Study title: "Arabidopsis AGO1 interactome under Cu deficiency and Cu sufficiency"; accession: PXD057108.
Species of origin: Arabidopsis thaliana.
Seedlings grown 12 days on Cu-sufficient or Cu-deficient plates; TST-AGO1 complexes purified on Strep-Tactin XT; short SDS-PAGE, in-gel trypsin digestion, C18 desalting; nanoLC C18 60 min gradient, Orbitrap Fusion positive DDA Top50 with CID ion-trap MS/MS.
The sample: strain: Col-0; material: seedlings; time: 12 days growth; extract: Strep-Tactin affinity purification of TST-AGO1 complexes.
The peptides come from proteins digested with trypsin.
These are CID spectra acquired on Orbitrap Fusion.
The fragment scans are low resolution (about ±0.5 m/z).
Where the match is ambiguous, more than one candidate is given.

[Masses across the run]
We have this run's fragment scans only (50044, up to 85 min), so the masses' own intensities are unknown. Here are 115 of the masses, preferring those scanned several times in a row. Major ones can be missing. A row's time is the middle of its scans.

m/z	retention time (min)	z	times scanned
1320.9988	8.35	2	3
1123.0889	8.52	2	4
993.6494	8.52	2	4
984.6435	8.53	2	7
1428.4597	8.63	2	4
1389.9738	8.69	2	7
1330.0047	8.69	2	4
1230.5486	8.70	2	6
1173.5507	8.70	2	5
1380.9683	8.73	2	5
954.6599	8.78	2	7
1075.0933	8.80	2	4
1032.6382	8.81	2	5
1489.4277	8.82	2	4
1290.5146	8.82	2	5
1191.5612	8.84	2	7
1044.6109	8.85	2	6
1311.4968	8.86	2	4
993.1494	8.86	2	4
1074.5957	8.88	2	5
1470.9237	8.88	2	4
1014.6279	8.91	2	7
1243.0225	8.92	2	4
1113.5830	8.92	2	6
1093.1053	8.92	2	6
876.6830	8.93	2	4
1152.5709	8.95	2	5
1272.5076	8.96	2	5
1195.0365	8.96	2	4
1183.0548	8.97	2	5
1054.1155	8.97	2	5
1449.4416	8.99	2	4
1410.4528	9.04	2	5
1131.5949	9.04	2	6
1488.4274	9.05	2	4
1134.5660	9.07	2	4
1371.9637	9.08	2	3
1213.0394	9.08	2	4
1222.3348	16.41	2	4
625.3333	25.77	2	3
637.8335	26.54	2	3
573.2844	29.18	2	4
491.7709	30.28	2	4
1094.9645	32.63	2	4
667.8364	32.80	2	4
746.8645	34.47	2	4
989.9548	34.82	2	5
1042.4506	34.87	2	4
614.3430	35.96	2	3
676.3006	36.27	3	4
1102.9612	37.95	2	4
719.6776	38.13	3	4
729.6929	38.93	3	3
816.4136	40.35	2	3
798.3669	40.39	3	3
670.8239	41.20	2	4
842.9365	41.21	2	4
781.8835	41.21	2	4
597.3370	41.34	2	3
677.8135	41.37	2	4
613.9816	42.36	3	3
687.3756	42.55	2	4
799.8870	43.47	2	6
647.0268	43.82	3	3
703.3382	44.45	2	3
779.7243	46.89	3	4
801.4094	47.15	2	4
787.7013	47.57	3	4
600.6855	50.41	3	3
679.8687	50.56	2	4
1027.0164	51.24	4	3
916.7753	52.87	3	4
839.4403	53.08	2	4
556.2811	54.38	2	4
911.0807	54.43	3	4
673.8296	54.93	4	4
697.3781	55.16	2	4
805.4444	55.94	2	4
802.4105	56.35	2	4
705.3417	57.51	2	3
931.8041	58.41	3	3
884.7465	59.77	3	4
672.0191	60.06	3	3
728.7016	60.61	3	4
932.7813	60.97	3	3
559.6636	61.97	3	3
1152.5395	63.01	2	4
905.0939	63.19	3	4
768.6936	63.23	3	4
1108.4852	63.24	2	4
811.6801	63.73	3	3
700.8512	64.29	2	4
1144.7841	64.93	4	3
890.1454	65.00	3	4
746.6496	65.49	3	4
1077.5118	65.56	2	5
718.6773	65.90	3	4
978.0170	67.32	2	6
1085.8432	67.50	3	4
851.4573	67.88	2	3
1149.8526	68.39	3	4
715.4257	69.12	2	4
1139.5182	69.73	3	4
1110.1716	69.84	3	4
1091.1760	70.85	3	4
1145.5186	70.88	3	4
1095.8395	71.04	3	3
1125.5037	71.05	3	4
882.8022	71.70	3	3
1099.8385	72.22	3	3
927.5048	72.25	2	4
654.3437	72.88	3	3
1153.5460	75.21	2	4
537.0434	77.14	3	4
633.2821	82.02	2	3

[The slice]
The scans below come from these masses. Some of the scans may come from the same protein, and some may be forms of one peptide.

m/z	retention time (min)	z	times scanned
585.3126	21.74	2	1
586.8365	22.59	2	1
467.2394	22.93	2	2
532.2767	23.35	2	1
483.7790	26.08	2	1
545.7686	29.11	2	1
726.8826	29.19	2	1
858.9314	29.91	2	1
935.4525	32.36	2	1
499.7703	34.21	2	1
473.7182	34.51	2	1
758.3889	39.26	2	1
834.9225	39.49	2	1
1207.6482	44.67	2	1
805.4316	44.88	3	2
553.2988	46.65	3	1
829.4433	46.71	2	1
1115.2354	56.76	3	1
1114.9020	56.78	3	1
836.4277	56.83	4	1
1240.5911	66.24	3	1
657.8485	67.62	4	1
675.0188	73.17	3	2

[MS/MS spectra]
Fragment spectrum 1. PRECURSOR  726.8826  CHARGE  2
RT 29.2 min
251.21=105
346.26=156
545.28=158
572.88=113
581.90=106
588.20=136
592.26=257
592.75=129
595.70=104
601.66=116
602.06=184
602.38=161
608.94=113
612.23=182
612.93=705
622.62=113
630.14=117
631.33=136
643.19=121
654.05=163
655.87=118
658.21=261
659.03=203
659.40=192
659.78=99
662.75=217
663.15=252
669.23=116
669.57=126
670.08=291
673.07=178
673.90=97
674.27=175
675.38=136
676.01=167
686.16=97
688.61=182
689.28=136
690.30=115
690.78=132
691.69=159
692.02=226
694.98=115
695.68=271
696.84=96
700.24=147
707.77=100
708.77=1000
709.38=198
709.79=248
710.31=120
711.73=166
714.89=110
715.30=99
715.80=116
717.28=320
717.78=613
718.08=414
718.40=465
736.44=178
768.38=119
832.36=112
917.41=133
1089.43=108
ID: HLLGVTDEERQR
Posterior probability: 0.99
Marked peaks: 588.20 (y4), 717.28 (y5), 832.36 (y6), 1089.43 (y9), 602.06 (y10²⁺), 251.21 (b2), 736.44 (b7), 346.26 (b3-H2O), 717.78 (precursor-H2O²⁺)

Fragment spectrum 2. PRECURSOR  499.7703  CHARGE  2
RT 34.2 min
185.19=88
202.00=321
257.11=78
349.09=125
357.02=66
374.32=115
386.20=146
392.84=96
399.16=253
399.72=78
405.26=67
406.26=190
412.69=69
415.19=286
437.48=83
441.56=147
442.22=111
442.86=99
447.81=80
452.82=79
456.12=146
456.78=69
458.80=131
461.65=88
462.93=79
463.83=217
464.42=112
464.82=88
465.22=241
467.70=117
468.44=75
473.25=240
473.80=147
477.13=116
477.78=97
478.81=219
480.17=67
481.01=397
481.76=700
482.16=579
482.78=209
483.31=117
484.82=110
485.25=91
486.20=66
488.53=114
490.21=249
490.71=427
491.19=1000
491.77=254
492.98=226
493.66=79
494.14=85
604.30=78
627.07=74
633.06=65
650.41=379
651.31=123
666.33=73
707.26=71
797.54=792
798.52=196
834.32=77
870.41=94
ID: SNFFEVKK
Posterior probability: 0.95
Marked peaks: 374.32 (y3), 650.41 (y5), 797.54 (y6), 202.00 (b2), 349.09 (b3), 257.11 (y2-H2O), 185.19 (b2-NH3), 707.26 (b6-NH3), 834.32 (b7-H2O), 491.19 (precursor-H2O²⁺), 651.31 (y5 13C), 798.52 (y6 13C)

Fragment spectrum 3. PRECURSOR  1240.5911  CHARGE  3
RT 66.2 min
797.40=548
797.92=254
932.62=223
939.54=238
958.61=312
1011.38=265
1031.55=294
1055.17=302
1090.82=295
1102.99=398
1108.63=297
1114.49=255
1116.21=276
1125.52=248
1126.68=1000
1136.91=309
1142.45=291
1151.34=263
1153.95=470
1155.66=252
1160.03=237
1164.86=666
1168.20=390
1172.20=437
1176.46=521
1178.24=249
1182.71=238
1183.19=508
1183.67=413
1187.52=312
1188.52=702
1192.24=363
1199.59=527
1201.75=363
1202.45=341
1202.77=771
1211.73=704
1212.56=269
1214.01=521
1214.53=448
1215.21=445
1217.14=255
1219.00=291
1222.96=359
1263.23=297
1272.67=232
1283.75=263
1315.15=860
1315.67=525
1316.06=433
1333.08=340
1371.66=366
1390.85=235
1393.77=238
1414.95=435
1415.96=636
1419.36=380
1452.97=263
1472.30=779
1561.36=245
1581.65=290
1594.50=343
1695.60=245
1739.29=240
ID: LESGFNELSISSGGGGGYGSGSGFGMISDVDPINTKPK via the M+1 peak
Posterior probability: 0.80
Close rivals: LESGFN[+0.9840]ELSISSGGGGGYGSGSGFGMISDVDPINTKPK (confidence 0.05)
Marked peaks (best match): 797.40 (y7), 1126.68 (y10), 1114.49 (y22²⁺), 1142.45 (y23²⁺), 1199.59 (y25²⁺), 1315.15 (y28²⁺), 1371.66 (y29²⁺), 1695.60 (y35²⁺), 1739.29 (y36²⁺), 1202.77 (y37³⁺), 1090.82 (b10), 1102.99 (b24²⁺), 1108.63 (y10-H2O), 1452.97 (b31-H2O²⁺)

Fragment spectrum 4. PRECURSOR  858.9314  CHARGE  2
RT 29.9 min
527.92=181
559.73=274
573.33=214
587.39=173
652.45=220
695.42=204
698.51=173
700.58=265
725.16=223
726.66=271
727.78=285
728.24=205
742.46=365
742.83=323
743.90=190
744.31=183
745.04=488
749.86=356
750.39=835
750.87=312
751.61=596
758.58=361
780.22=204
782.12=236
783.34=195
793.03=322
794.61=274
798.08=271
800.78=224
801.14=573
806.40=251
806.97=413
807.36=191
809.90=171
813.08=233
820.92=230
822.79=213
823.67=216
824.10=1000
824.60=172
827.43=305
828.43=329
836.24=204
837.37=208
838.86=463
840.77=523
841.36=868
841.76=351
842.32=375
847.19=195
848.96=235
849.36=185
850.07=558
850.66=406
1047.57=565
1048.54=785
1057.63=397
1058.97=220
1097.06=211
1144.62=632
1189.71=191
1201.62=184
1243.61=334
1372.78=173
ID: KSEEVSGGGEAVAAVGNR
Posterior probability: 0.90
Marked peaks: 587.39 (y6), 1057.63 (y12), 1144.62 (y13), 1243.61 (y14), 1372.78 (y15), 573.33 (b5), 1201.62 (b13), 850.07 (precursor-H2O²⁺)

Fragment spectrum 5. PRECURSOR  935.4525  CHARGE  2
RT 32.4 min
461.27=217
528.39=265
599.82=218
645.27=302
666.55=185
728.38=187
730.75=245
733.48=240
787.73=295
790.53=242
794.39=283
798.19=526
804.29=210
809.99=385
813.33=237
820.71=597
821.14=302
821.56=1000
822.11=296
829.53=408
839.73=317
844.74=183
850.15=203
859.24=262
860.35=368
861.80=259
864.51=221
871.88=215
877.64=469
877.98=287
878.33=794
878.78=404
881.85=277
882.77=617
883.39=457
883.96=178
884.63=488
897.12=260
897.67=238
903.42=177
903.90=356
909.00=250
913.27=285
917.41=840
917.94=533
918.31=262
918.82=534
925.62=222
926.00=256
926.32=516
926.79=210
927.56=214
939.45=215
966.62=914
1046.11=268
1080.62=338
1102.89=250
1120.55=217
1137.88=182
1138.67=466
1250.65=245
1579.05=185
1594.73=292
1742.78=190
ID: SSTTNELGNHTEAGNPLK
Posterior probability: 0.99
Marked peaks: 528.39 (y5), 728.38 (y7), 829.53 (y8), 966.62 (y9), 1080.62 (y10), 1137.88 (y11), 1250.65 (y12), 1594.73 (y15), 798.19 (y15²⁺), 733.48 (b7), 790.53 (b8), 1120.55 (y11-NH3), 926.32 (precursor-H2O²⁺)

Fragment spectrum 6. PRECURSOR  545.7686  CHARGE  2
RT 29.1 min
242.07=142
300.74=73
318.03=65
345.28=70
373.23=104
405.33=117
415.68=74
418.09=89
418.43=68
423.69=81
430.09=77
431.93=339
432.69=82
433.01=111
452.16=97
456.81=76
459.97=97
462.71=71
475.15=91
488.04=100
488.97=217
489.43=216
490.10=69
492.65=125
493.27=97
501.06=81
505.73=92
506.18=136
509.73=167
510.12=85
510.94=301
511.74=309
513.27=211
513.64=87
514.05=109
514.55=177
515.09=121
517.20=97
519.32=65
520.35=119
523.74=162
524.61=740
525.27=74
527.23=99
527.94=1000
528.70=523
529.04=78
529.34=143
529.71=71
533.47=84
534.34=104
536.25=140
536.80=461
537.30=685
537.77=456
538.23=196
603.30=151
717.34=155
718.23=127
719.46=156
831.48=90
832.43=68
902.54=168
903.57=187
ID: STALDPTEEK
Posterior probability: 0.99
Marked peaks: 405.33 (y3), 506.18 (y4), 603.30 (y5), 831.48 (y7), 902.54 (y8), 373.23 (b4), 242.07 (b3-H2O), 345.28 (a4), 536.80 (precursor-H2O²⁺)

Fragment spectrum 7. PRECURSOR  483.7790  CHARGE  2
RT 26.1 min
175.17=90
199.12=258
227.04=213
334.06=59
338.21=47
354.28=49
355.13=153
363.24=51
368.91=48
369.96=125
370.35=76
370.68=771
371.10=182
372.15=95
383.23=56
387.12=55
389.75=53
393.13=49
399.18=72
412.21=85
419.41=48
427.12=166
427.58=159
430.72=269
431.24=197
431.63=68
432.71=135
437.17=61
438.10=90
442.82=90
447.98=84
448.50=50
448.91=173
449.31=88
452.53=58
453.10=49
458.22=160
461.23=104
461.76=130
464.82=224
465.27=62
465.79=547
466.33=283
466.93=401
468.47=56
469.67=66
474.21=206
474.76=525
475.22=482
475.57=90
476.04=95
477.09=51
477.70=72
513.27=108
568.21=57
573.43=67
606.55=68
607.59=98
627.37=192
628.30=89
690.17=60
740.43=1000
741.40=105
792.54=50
ID: LILNNSHR
Posterior probability: 0.90
Marked peaks: 175.17 (y1), 399.18 (y3), 513.27 (y4), 627.37 (y5), 740.43 (y6), 370.68 (y6²⁺), 227.04 (b2), 568.21 (b5), 792.54 (b7), 437.17 (b4-NH3), 199.12 (a2), 474.76 (precursor-H2O²⁺), 628.30 (y5 13C), 741.40 (y6 13C)

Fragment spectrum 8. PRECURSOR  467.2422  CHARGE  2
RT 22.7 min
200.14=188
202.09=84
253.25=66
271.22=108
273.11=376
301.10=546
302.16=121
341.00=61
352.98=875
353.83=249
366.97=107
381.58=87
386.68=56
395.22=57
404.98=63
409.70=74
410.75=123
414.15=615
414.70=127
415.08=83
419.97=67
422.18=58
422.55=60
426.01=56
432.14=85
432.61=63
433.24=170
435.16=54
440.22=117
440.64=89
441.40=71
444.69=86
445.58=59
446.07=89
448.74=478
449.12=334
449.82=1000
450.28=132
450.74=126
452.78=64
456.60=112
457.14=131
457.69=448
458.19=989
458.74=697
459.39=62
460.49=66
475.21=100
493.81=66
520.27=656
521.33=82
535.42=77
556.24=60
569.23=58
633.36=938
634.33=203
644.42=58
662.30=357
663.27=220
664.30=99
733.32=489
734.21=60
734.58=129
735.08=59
ID: SGGVISSNGR
Posterior probability: 0.95
Marked peaks: 433.24 (y4), 520.27 (y5), 633.36 (y6), 366.97 (y7²⁺), 395.22 (y8²⁺), 202.09 (b3), 301.10 (b4), 414.15 (b5), 458.19 (precursor-H2O²⁺), 521.33 (y5 13C), 634.33 (y6 13C)

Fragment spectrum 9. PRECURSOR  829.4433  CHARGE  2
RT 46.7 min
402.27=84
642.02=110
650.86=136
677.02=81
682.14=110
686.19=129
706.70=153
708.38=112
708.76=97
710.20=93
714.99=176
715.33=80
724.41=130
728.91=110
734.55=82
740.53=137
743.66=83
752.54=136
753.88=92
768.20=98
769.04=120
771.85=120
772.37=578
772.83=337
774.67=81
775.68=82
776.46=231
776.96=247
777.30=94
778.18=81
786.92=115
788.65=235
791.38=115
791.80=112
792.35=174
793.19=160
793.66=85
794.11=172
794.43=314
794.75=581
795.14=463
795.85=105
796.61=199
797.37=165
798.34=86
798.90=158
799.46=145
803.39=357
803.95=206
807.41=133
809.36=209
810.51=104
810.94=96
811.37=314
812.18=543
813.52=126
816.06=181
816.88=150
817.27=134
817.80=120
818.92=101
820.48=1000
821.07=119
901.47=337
ID: ELDLSAKELQEQVR
Posterior probability: 0.90
Marked peaks: 402.27 (y3), 772.37 (y6), 901.47 (y7), 820.48 (precursor-H2O²⁺)

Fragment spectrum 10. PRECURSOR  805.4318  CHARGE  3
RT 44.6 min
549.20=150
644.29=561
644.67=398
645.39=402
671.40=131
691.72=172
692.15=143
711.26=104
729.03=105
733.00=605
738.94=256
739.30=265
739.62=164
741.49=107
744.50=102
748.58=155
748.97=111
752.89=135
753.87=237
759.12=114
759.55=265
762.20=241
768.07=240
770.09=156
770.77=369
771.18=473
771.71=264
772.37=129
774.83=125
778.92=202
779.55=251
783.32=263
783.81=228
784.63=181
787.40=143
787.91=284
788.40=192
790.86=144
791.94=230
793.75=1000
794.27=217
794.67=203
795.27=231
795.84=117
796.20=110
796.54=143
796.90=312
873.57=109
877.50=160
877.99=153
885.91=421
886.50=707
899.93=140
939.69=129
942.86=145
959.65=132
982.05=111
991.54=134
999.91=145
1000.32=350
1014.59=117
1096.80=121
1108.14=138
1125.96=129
ID: LSSKDSTITVGTQHSLDPLTSVK
Posterior probability: 0.90
Marked peaks: 644.29 (y6), 759.55 (y7), 959.65 (y9), 1096.80 (y10), 692.15 (y13²⁺), 791.94 (y15²⁺), 942.86 (y18²⁺), 1000.32 (y19²⁺), 885.91 (b17²⁺), 741.49 (y14²⁺ or y7-H2O)

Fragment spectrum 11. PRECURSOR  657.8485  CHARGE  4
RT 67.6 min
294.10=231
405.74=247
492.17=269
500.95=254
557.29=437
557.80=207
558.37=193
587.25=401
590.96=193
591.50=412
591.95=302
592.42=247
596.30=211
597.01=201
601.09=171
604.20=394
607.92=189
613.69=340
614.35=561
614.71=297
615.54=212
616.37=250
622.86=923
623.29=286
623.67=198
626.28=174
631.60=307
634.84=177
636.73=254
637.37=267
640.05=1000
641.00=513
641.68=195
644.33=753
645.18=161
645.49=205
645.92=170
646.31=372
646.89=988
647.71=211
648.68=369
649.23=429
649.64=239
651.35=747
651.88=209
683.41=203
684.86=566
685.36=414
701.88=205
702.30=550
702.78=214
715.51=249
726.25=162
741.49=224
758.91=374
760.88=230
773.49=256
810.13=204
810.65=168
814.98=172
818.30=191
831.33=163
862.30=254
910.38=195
ID: HNGPNYVFALLTGYRDPPAGISIR
Posterior probability: 0.90
Marked peaks: 616.37 (y6), 810.65 (y8), 651.35 (y12²⁺), 702.30 (y13²⁺), 758.91 (y14²⁺), 814.98 (y15²⁺), 683.41 (b6), 500.95 (b9²⁺), 557.29 (b10²⁺)

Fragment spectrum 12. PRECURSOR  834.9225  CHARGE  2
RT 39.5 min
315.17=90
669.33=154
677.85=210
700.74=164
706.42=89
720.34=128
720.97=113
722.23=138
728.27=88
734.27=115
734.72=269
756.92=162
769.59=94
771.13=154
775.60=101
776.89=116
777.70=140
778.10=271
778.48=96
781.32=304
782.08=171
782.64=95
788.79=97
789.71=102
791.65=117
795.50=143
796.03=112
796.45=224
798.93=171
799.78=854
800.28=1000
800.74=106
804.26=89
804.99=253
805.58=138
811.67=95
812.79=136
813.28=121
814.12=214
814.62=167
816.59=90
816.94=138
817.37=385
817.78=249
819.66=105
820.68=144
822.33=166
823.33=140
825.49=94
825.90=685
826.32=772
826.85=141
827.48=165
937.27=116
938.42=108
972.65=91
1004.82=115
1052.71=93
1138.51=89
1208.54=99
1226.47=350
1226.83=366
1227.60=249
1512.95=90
ID: NSLQPLNSFHTGPEK
Posterior probability: 0.90
Marked peaks: 1226.83 (y11), 677.85 (y12²⁺), 734.72 (y13²⁺), 778.10 (y14²⁺), 315.17 (b3), 1138.51 (b10), 1208.54 (y11-H2O), 826.32 (precursor-H2O²⁺)

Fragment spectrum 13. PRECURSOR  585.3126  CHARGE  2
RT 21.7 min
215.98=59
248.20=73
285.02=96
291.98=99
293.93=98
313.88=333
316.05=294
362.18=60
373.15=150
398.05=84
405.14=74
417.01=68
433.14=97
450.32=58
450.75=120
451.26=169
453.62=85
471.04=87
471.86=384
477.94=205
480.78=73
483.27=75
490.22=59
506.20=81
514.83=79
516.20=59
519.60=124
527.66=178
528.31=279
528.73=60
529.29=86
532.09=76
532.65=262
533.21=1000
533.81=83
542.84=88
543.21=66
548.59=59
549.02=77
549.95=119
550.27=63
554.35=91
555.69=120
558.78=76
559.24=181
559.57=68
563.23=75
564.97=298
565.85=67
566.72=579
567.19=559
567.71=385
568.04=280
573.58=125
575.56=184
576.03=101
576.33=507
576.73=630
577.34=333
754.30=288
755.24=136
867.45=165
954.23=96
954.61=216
ID: NTSITYKNTK
Posterior probability: 0.99
Marked peaks: 248.20 (y2), 362.18 (y3), 490.22 (y4), 754.30 (y6), 867.45 (y7), 954.61 (y8), 477.94 (y8²⁺), 528.31 (y9²⁺), 215.98 (b2), 285.02 (b3-H2O), 398.05 (b4-H2O), 576.73 (precursor-H2O²⁺), 755.24 (y6 13C)

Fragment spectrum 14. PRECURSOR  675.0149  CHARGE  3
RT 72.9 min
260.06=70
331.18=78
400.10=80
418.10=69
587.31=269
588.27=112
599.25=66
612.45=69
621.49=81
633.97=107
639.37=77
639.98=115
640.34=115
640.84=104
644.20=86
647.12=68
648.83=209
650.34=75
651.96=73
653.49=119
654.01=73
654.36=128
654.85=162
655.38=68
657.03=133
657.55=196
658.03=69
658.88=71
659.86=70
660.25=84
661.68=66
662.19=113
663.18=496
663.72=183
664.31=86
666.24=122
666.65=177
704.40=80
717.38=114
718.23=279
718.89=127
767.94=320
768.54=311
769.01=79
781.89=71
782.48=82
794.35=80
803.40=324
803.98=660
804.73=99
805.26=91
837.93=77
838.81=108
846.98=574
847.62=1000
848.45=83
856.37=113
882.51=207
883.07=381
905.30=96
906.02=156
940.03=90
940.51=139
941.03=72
ID: SGDASATELFELGAVMLRR
Posterior probability: 0.90
Marked peaks: 717.38 (y12²⁺), 767.94 (y13²⁺), 803.40 (y14²⁺), 882.51 (y16²⁺), 940.03 (y17²⁺), 260.06 (b3), 418.10 (b5), 639.98 (b13²⁺), 400.10 (b5-H2O), 846.98 (y15²⁺ or b17²⁺)

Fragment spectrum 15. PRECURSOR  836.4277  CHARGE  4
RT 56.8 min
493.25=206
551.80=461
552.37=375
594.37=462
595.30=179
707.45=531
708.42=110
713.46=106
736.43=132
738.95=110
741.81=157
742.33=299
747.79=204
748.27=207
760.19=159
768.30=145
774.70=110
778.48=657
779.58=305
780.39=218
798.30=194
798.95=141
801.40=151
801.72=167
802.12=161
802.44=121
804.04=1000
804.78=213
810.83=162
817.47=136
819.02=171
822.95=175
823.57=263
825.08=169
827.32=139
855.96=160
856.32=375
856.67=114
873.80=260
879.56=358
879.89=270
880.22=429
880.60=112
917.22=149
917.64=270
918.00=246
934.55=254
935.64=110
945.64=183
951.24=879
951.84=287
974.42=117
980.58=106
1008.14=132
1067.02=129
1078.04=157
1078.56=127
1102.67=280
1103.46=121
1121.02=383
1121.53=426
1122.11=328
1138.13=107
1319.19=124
ID: DLLYKDHNSDQKFSITTFSPAGVAITSTGTK
Posterior probability: 0.90
Marked peaks: 493.25 (y5), 594.37 (y6), 707.45 (y7), 778.48 (y8), 934.55 (y10), 1102.67 (y12), 551.80 (y12²⁺), 1121.53 (b19²⁺), 804.04 (b21³⁺), 879.56 (b24³⁺), 951.24 (b26³⁺), 595.30 (y6 13C), 708.42 (y7 13C), 779.58 (y8 13C), 935.64 (y10 13C)

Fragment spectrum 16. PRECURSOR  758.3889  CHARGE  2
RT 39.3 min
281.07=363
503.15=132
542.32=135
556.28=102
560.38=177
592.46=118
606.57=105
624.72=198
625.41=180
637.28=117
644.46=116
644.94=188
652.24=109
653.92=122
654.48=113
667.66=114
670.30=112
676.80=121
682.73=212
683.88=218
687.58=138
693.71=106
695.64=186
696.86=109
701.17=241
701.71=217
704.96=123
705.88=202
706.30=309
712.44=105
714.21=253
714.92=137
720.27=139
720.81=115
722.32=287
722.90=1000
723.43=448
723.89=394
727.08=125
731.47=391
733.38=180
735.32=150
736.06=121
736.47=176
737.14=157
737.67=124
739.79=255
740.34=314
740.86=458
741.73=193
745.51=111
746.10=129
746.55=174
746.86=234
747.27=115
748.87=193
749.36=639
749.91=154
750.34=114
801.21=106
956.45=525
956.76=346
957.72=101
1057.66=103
ID: EIESTPQESLVQR
Posterior probability: 0.90
Marked peaks: 731.47 (y6), 956.45 (y8), 1057.66 (y9), 560.38 (b5), 542.32 (b5-H2O), 749.36 (precursor-H2O²⁺)

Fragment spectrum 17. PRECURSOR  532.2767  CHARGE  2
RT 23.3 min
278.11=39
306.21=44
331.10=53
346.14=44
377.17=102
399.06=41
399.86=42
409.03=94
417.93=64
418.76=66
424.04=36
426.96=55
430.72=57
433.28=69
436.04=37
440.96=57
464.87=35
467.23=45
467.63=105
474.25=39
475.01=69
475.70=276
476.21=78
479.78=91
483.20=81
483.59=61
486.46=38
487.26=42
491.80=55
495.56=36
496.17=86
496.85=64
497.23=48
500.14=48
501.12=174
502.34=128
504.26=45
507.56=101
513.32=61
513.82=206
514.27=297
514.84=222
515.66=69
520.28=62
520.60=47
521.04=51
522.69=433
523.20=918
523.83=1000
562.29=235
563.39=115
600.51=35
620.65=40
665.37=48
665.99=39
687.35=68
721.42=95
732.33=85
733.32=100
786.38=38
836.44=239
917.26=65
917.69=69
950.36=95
ID: INDTKDVMK
Posterior probability: 0.99
Marked peaks: 278.11 (y2), 377.17 (y3), 721.42 (y6), 836.44 (y7), 950.36 (y8), 475.70 (y8²⁺), 687.35 (b6), 786.38 (b7), 474.25 (y4-H2O), 523.20 (precursor-H2O²⁺)

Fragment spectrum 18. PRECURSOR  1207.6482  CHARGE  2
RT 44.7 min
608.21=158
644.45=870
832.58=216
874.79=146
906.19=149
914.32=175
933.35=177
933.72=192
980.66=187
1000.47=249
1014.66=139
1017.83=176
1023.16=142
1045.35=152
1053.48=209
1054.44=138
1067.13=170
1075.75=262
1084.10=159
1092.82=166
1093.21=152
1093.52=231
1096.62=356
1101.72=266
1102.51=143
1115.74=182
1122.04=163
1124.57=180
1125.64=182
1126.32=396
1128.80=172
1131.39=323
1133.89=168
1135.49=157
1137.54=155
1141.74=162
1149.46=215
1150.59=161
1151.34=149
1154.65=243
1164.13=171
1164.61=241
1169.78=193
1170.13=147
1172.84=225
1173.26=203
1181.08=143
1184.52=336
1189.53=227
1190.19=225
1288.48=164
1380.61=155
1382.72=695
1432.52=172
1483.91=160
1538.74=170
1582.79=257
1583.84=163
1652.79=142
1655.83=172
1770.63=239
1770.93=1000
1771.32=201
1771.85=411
ID: LSSKDSTITVGTQHSLDPLTSVK
Posterior probability: 0.90
Marked peaks: 644.45 (y6), 1096.62 (y10), 1382.72 (y13), 1582.79 (y15), 1151.34 (y22²⁺), 832.58 (b8), 933.35 (b9), 1655.83 (b16), 1770.93 (b17), 1014.66 (b10-H2O), 1583.84 (y15 13C)

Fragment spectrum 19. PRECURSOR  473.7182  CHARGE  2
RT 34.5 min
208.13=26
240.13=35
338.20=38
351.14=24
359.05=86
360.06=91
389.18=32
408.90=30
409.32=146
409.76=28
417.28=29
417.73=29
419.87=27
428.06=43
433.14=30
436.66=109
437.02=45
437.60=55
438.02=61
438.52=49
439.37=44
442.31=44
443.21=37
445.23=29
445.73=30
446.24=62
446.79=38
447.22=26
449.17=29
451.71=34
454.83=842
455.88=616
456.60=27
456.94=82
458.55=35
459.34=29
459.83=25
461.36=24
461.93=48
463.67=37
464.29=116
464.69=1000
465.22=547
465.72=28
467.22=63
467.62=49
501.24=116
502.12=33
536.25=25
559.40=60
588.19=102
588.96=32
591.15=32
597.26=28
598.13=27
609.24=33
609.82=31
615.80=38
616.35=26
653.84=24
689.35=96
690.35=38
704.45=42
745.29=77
ID: [+42.0106]-SQTSYYR
Posterior probability: 0.98
Marked peaks: 338.20 (y2), 501.24 (y3), 588.19 (y4), 689.35 (y5), 409.32 (y6²⁺), 359.05 (b3), 446.24 (b4), 609.24 (b5), 240.13 (b2-H2O), 464.69 (precursor-H2O²⁺), 502.12 (y3 13C), 690.35 (y5 13C)

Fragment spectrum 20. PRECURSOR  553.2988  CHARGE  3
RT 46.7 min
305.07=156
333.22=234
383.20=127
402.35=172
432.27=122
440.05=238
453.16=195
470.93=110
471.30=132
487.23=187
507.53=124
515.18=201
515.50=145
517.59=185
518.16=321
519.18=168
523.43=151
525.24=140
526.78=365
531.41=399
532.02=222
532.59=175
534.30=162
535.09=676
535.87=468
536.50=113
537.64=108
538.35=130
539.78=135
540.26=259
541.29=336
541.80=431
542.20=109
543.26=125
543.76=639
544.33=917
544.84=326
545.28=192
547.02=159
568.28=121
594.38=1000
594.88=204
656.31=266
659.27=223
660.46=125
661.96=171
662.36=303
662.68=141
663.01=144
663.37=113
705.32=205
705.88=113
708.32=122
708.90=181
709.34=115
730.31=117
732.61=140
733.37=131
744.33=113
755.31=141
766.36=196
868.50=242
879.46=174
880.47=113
ID: ELDLSAKELQEQVR
Posterior probability: 0.90
Marked peaks: 402.35 (y3), 531.41 (y4), 659.27 (y5), 515.50 (y8²⁺), 594.38 (y10²⁺), 708.32 (y12²⁺), 471.30 (b4), 540.26 (b5-H2O), 660.46 (y5 13C)

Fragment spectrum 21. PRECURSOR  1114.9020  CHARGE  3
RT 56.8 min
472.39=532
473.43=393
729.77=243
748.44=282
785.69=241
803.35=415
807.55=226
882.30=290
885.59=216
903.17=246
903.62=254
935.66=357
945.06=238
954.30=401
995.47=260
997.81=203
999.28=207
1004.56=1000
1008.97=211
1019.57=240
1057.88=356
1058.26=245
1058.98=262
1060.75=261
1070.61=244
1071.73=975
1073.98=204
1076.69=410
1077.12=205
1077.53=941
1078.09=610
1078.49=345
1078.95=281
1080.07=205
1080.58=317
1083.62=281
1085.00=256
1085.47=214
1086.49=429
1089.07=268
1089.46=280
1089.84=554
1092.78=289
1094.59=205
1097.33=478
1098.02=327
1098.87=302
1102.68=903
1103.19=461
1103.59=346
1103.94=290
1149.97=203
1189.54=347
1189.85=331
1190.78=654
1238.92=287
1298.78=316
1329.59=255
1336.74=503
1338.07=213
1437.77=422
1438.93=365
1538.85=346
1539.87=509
ID: DLLYKDHNSDQKFSITTFSPAGVAITSTGTK
Posterior probability: 0.90
Marked peaks: 1102.68 (y12), 1189.54 (y13), 1336.74 (y14), 1437.77 (y15), 1538.85 (y16), 1071.73 (y21²⁺), 1076.69 (y30³⁺), 748.44 (b6), 885.59 (b7), 1086.49 (b9), 1329.59 (b11), 903.17 (b15²⁺), 1077.53 (b18²⁺), 1438.93 (y15 13C)

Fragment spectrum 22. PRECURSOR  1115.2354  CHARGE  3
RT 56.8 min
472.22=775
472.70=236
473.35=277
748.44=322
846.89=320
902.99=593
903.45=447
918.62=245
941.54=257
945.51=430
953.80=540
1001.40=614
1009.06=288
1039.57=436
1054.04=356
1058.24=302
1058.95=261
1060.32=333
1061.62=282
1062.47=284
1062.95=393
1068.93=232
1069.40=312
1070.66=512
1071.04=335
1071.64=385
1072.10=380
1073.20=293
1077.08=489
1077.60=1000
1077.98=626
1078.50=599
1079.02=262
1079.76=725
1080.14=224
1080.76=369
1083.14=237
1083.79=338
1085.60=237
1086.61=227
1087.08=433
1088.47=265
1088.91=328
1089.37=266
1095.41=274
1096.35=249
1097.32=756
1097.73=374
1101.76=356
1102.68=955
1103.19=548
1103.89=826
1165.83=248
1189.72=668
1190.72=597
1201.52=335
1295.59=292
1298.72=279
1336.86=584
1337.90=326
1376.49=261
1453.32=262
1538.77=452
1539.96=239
ID: DLLYKDHNSDQKFSITTFSPAGVAITSTGTK via the M+1 peak
Posterior probability: 0.75
Close rivals: DLLYKDHNSDQ[+0.9840]KFSITTFSPAGVAITSTGTK (confidence 0.10)
Marked peaks (best match): 1102.68 (y12), 1189.72 (y13), 1336.86 (y14), 1538.77 (y16), 1001.40 (y28³⁺), 748.44 (b6), 1201.52 (b10), 902.99 (b15²⁺), 953.80 (b16²⁺), 1077.60 (b18²⁺), 1085.60 (y12-NH3), 1068.93 (b18-H2O²⁺ or b18-NH3²⁺), 1190.72 (y13 13C), 1337.90 (y14 13C), 1539.96 (y16 13C)

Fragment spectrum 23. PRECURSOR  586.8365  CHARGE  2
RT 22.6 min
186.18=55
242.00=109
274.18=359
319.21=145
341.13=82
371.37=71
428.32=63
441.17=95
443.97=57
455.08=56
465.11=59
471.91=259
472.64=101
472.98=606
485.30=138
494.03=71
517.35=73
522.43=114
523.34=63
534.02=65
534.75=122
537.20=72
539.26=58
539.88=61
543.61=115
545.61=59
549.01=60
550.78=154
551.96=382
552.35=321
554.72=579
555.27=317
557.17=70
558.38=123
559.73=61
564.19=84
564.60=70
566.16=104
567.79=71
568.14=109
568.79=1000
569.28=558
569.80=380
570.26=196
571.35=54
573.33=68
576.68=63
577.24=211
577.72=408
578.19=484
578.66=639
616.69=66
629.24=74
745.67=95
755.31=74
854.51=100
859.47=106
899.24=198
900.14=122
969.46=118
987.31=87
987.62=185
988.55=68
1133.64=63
ID: GKQNEVVVATK
Posterior probability: 0.99
Marked peaks: 319.21 (y3), 517.35 (y5), 745.67 (y7), 859.47 (y8), 987.62 (y9), 558.38 (y10²⁺), 186.18 (b2), 428.32 (b4), 557.17 (b5), 755.31 (b7), 854.51 (b8), 969.46 (y9-H2O), 485.30 (y9-H2O²⁺), 539.26 (b5-H2O), 578.19 (precursor-H2O²⁺), 578.66 (precursor-NH3²⁺), 988.55 (y9 13C)

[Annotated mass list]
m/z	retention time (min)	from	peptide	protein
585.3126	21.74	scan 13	NTSITYKNTK	SVR3
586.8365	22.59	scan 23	GKQNEVVVATK	PLR1
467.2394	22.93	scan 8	SGGVISSNGR	At1g18030
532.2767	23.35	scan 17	INDTKDVMK	At5g05010
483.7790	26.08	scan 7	LILNNSHR	PREP1
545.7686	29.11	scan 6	STALDPTEEK	F13G24.180
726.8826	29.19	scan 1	HLLGVTDEERQR	PREP1
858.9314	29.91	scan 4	KSEEVSGGGEAVAAVGNR	At1g18030
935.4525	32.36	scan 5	SSTTNELGNHTEAGNPLK	At1g18030
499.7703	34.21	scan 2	SNFFEVKK	PREP1 (or a close relative)
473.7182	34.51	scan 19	[+42.0106]-SQTSYYR	F3F9.20 (Q9M9E6)
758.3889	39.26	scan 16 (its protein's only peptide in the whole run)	EIESTPQESLVQR	FRO2 (rests on one peptide)
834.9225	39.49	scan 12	NSLQPLNSFHTGPEK	F13G24.180
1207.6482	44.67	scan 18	LSSKDSTITVGTQHSLDPLTSVK	VDAC1
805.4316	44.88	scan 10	LSSKDSTITVGTQHSLDPLTSVK	VDAC1
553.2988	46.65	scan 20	ELDLSAKELQEQVR	PYG7
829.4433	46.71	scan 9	ELDLSAKELQEQVR	PYG7
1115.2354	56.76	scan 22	DLLYKDHNSDQKFSITTFSPAGVAITSTGTK via the M+1 peak (modification uncertain)	VDAC1
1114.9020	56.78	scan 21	DLLYKDHNSDQKFSITTFSPAGVAITSTGTK	VDAC1
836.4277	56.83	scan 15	DLLYKDHNSDQKFSITTFSPAGVAITSTGTK	VDAC1
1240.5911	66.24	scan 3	LESGFNELSISSGGGGGYGSGSGFGMISDVDPINTKPK via the M+1 peak (modification uncertain)	At5g05010
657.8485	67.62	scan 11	HNGPNYVFALLTGYRDPPAGISIR	CYC1-1
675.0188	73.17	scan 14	SGDASATELFELGAVMLRR	PYG7

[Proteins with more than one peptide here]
- Scans 1, 2 and 7: 3 peptides of Presequence protease 1, chloroplastic/mitochondrial (PREP1, Q9LJL3). These scans cover residues 554-561, 1014-1025 and 1071-1078 of its 1080 residues. 1 of the peptides could also come from a close relative.
- Scans 3 and 17: 2 peptides of Coatomer subunit delta (At5g05010, Q93Y22). These scans cover residues 152-160 and 190-227 of its 527 residues.
- Scans 4, 5 and 8: 3 peptides of Probable protein phosphatase 2C 8 (At1g18030, Q9LMT1). These scans cover residues 37-54, 203-220 and 242-251 of its 351 residues.
- Scans 6 and 12: 2 peptides of Dentin sialophosphoprotein-like protein (F13G24.180, Q9SD86). These scans cover residues 424-433 and 853-867 of its 1501 residues.
- Scans 9, 14 and 20: 2 peptides of Tetratricopeptide repeat domain-containing protein PYG7, chloroplastic (PYG7, B9DHG0). These scans cover residues 149-181 of its 301 residues.
- Scans 10, 15, 18, 21 and 22: 2 peptides of Mitochondrial outer membrane protein porin 1 (VDAC1, Q9SRH5). These scans cover residues 17-47 and 206-228 of its 276 residues.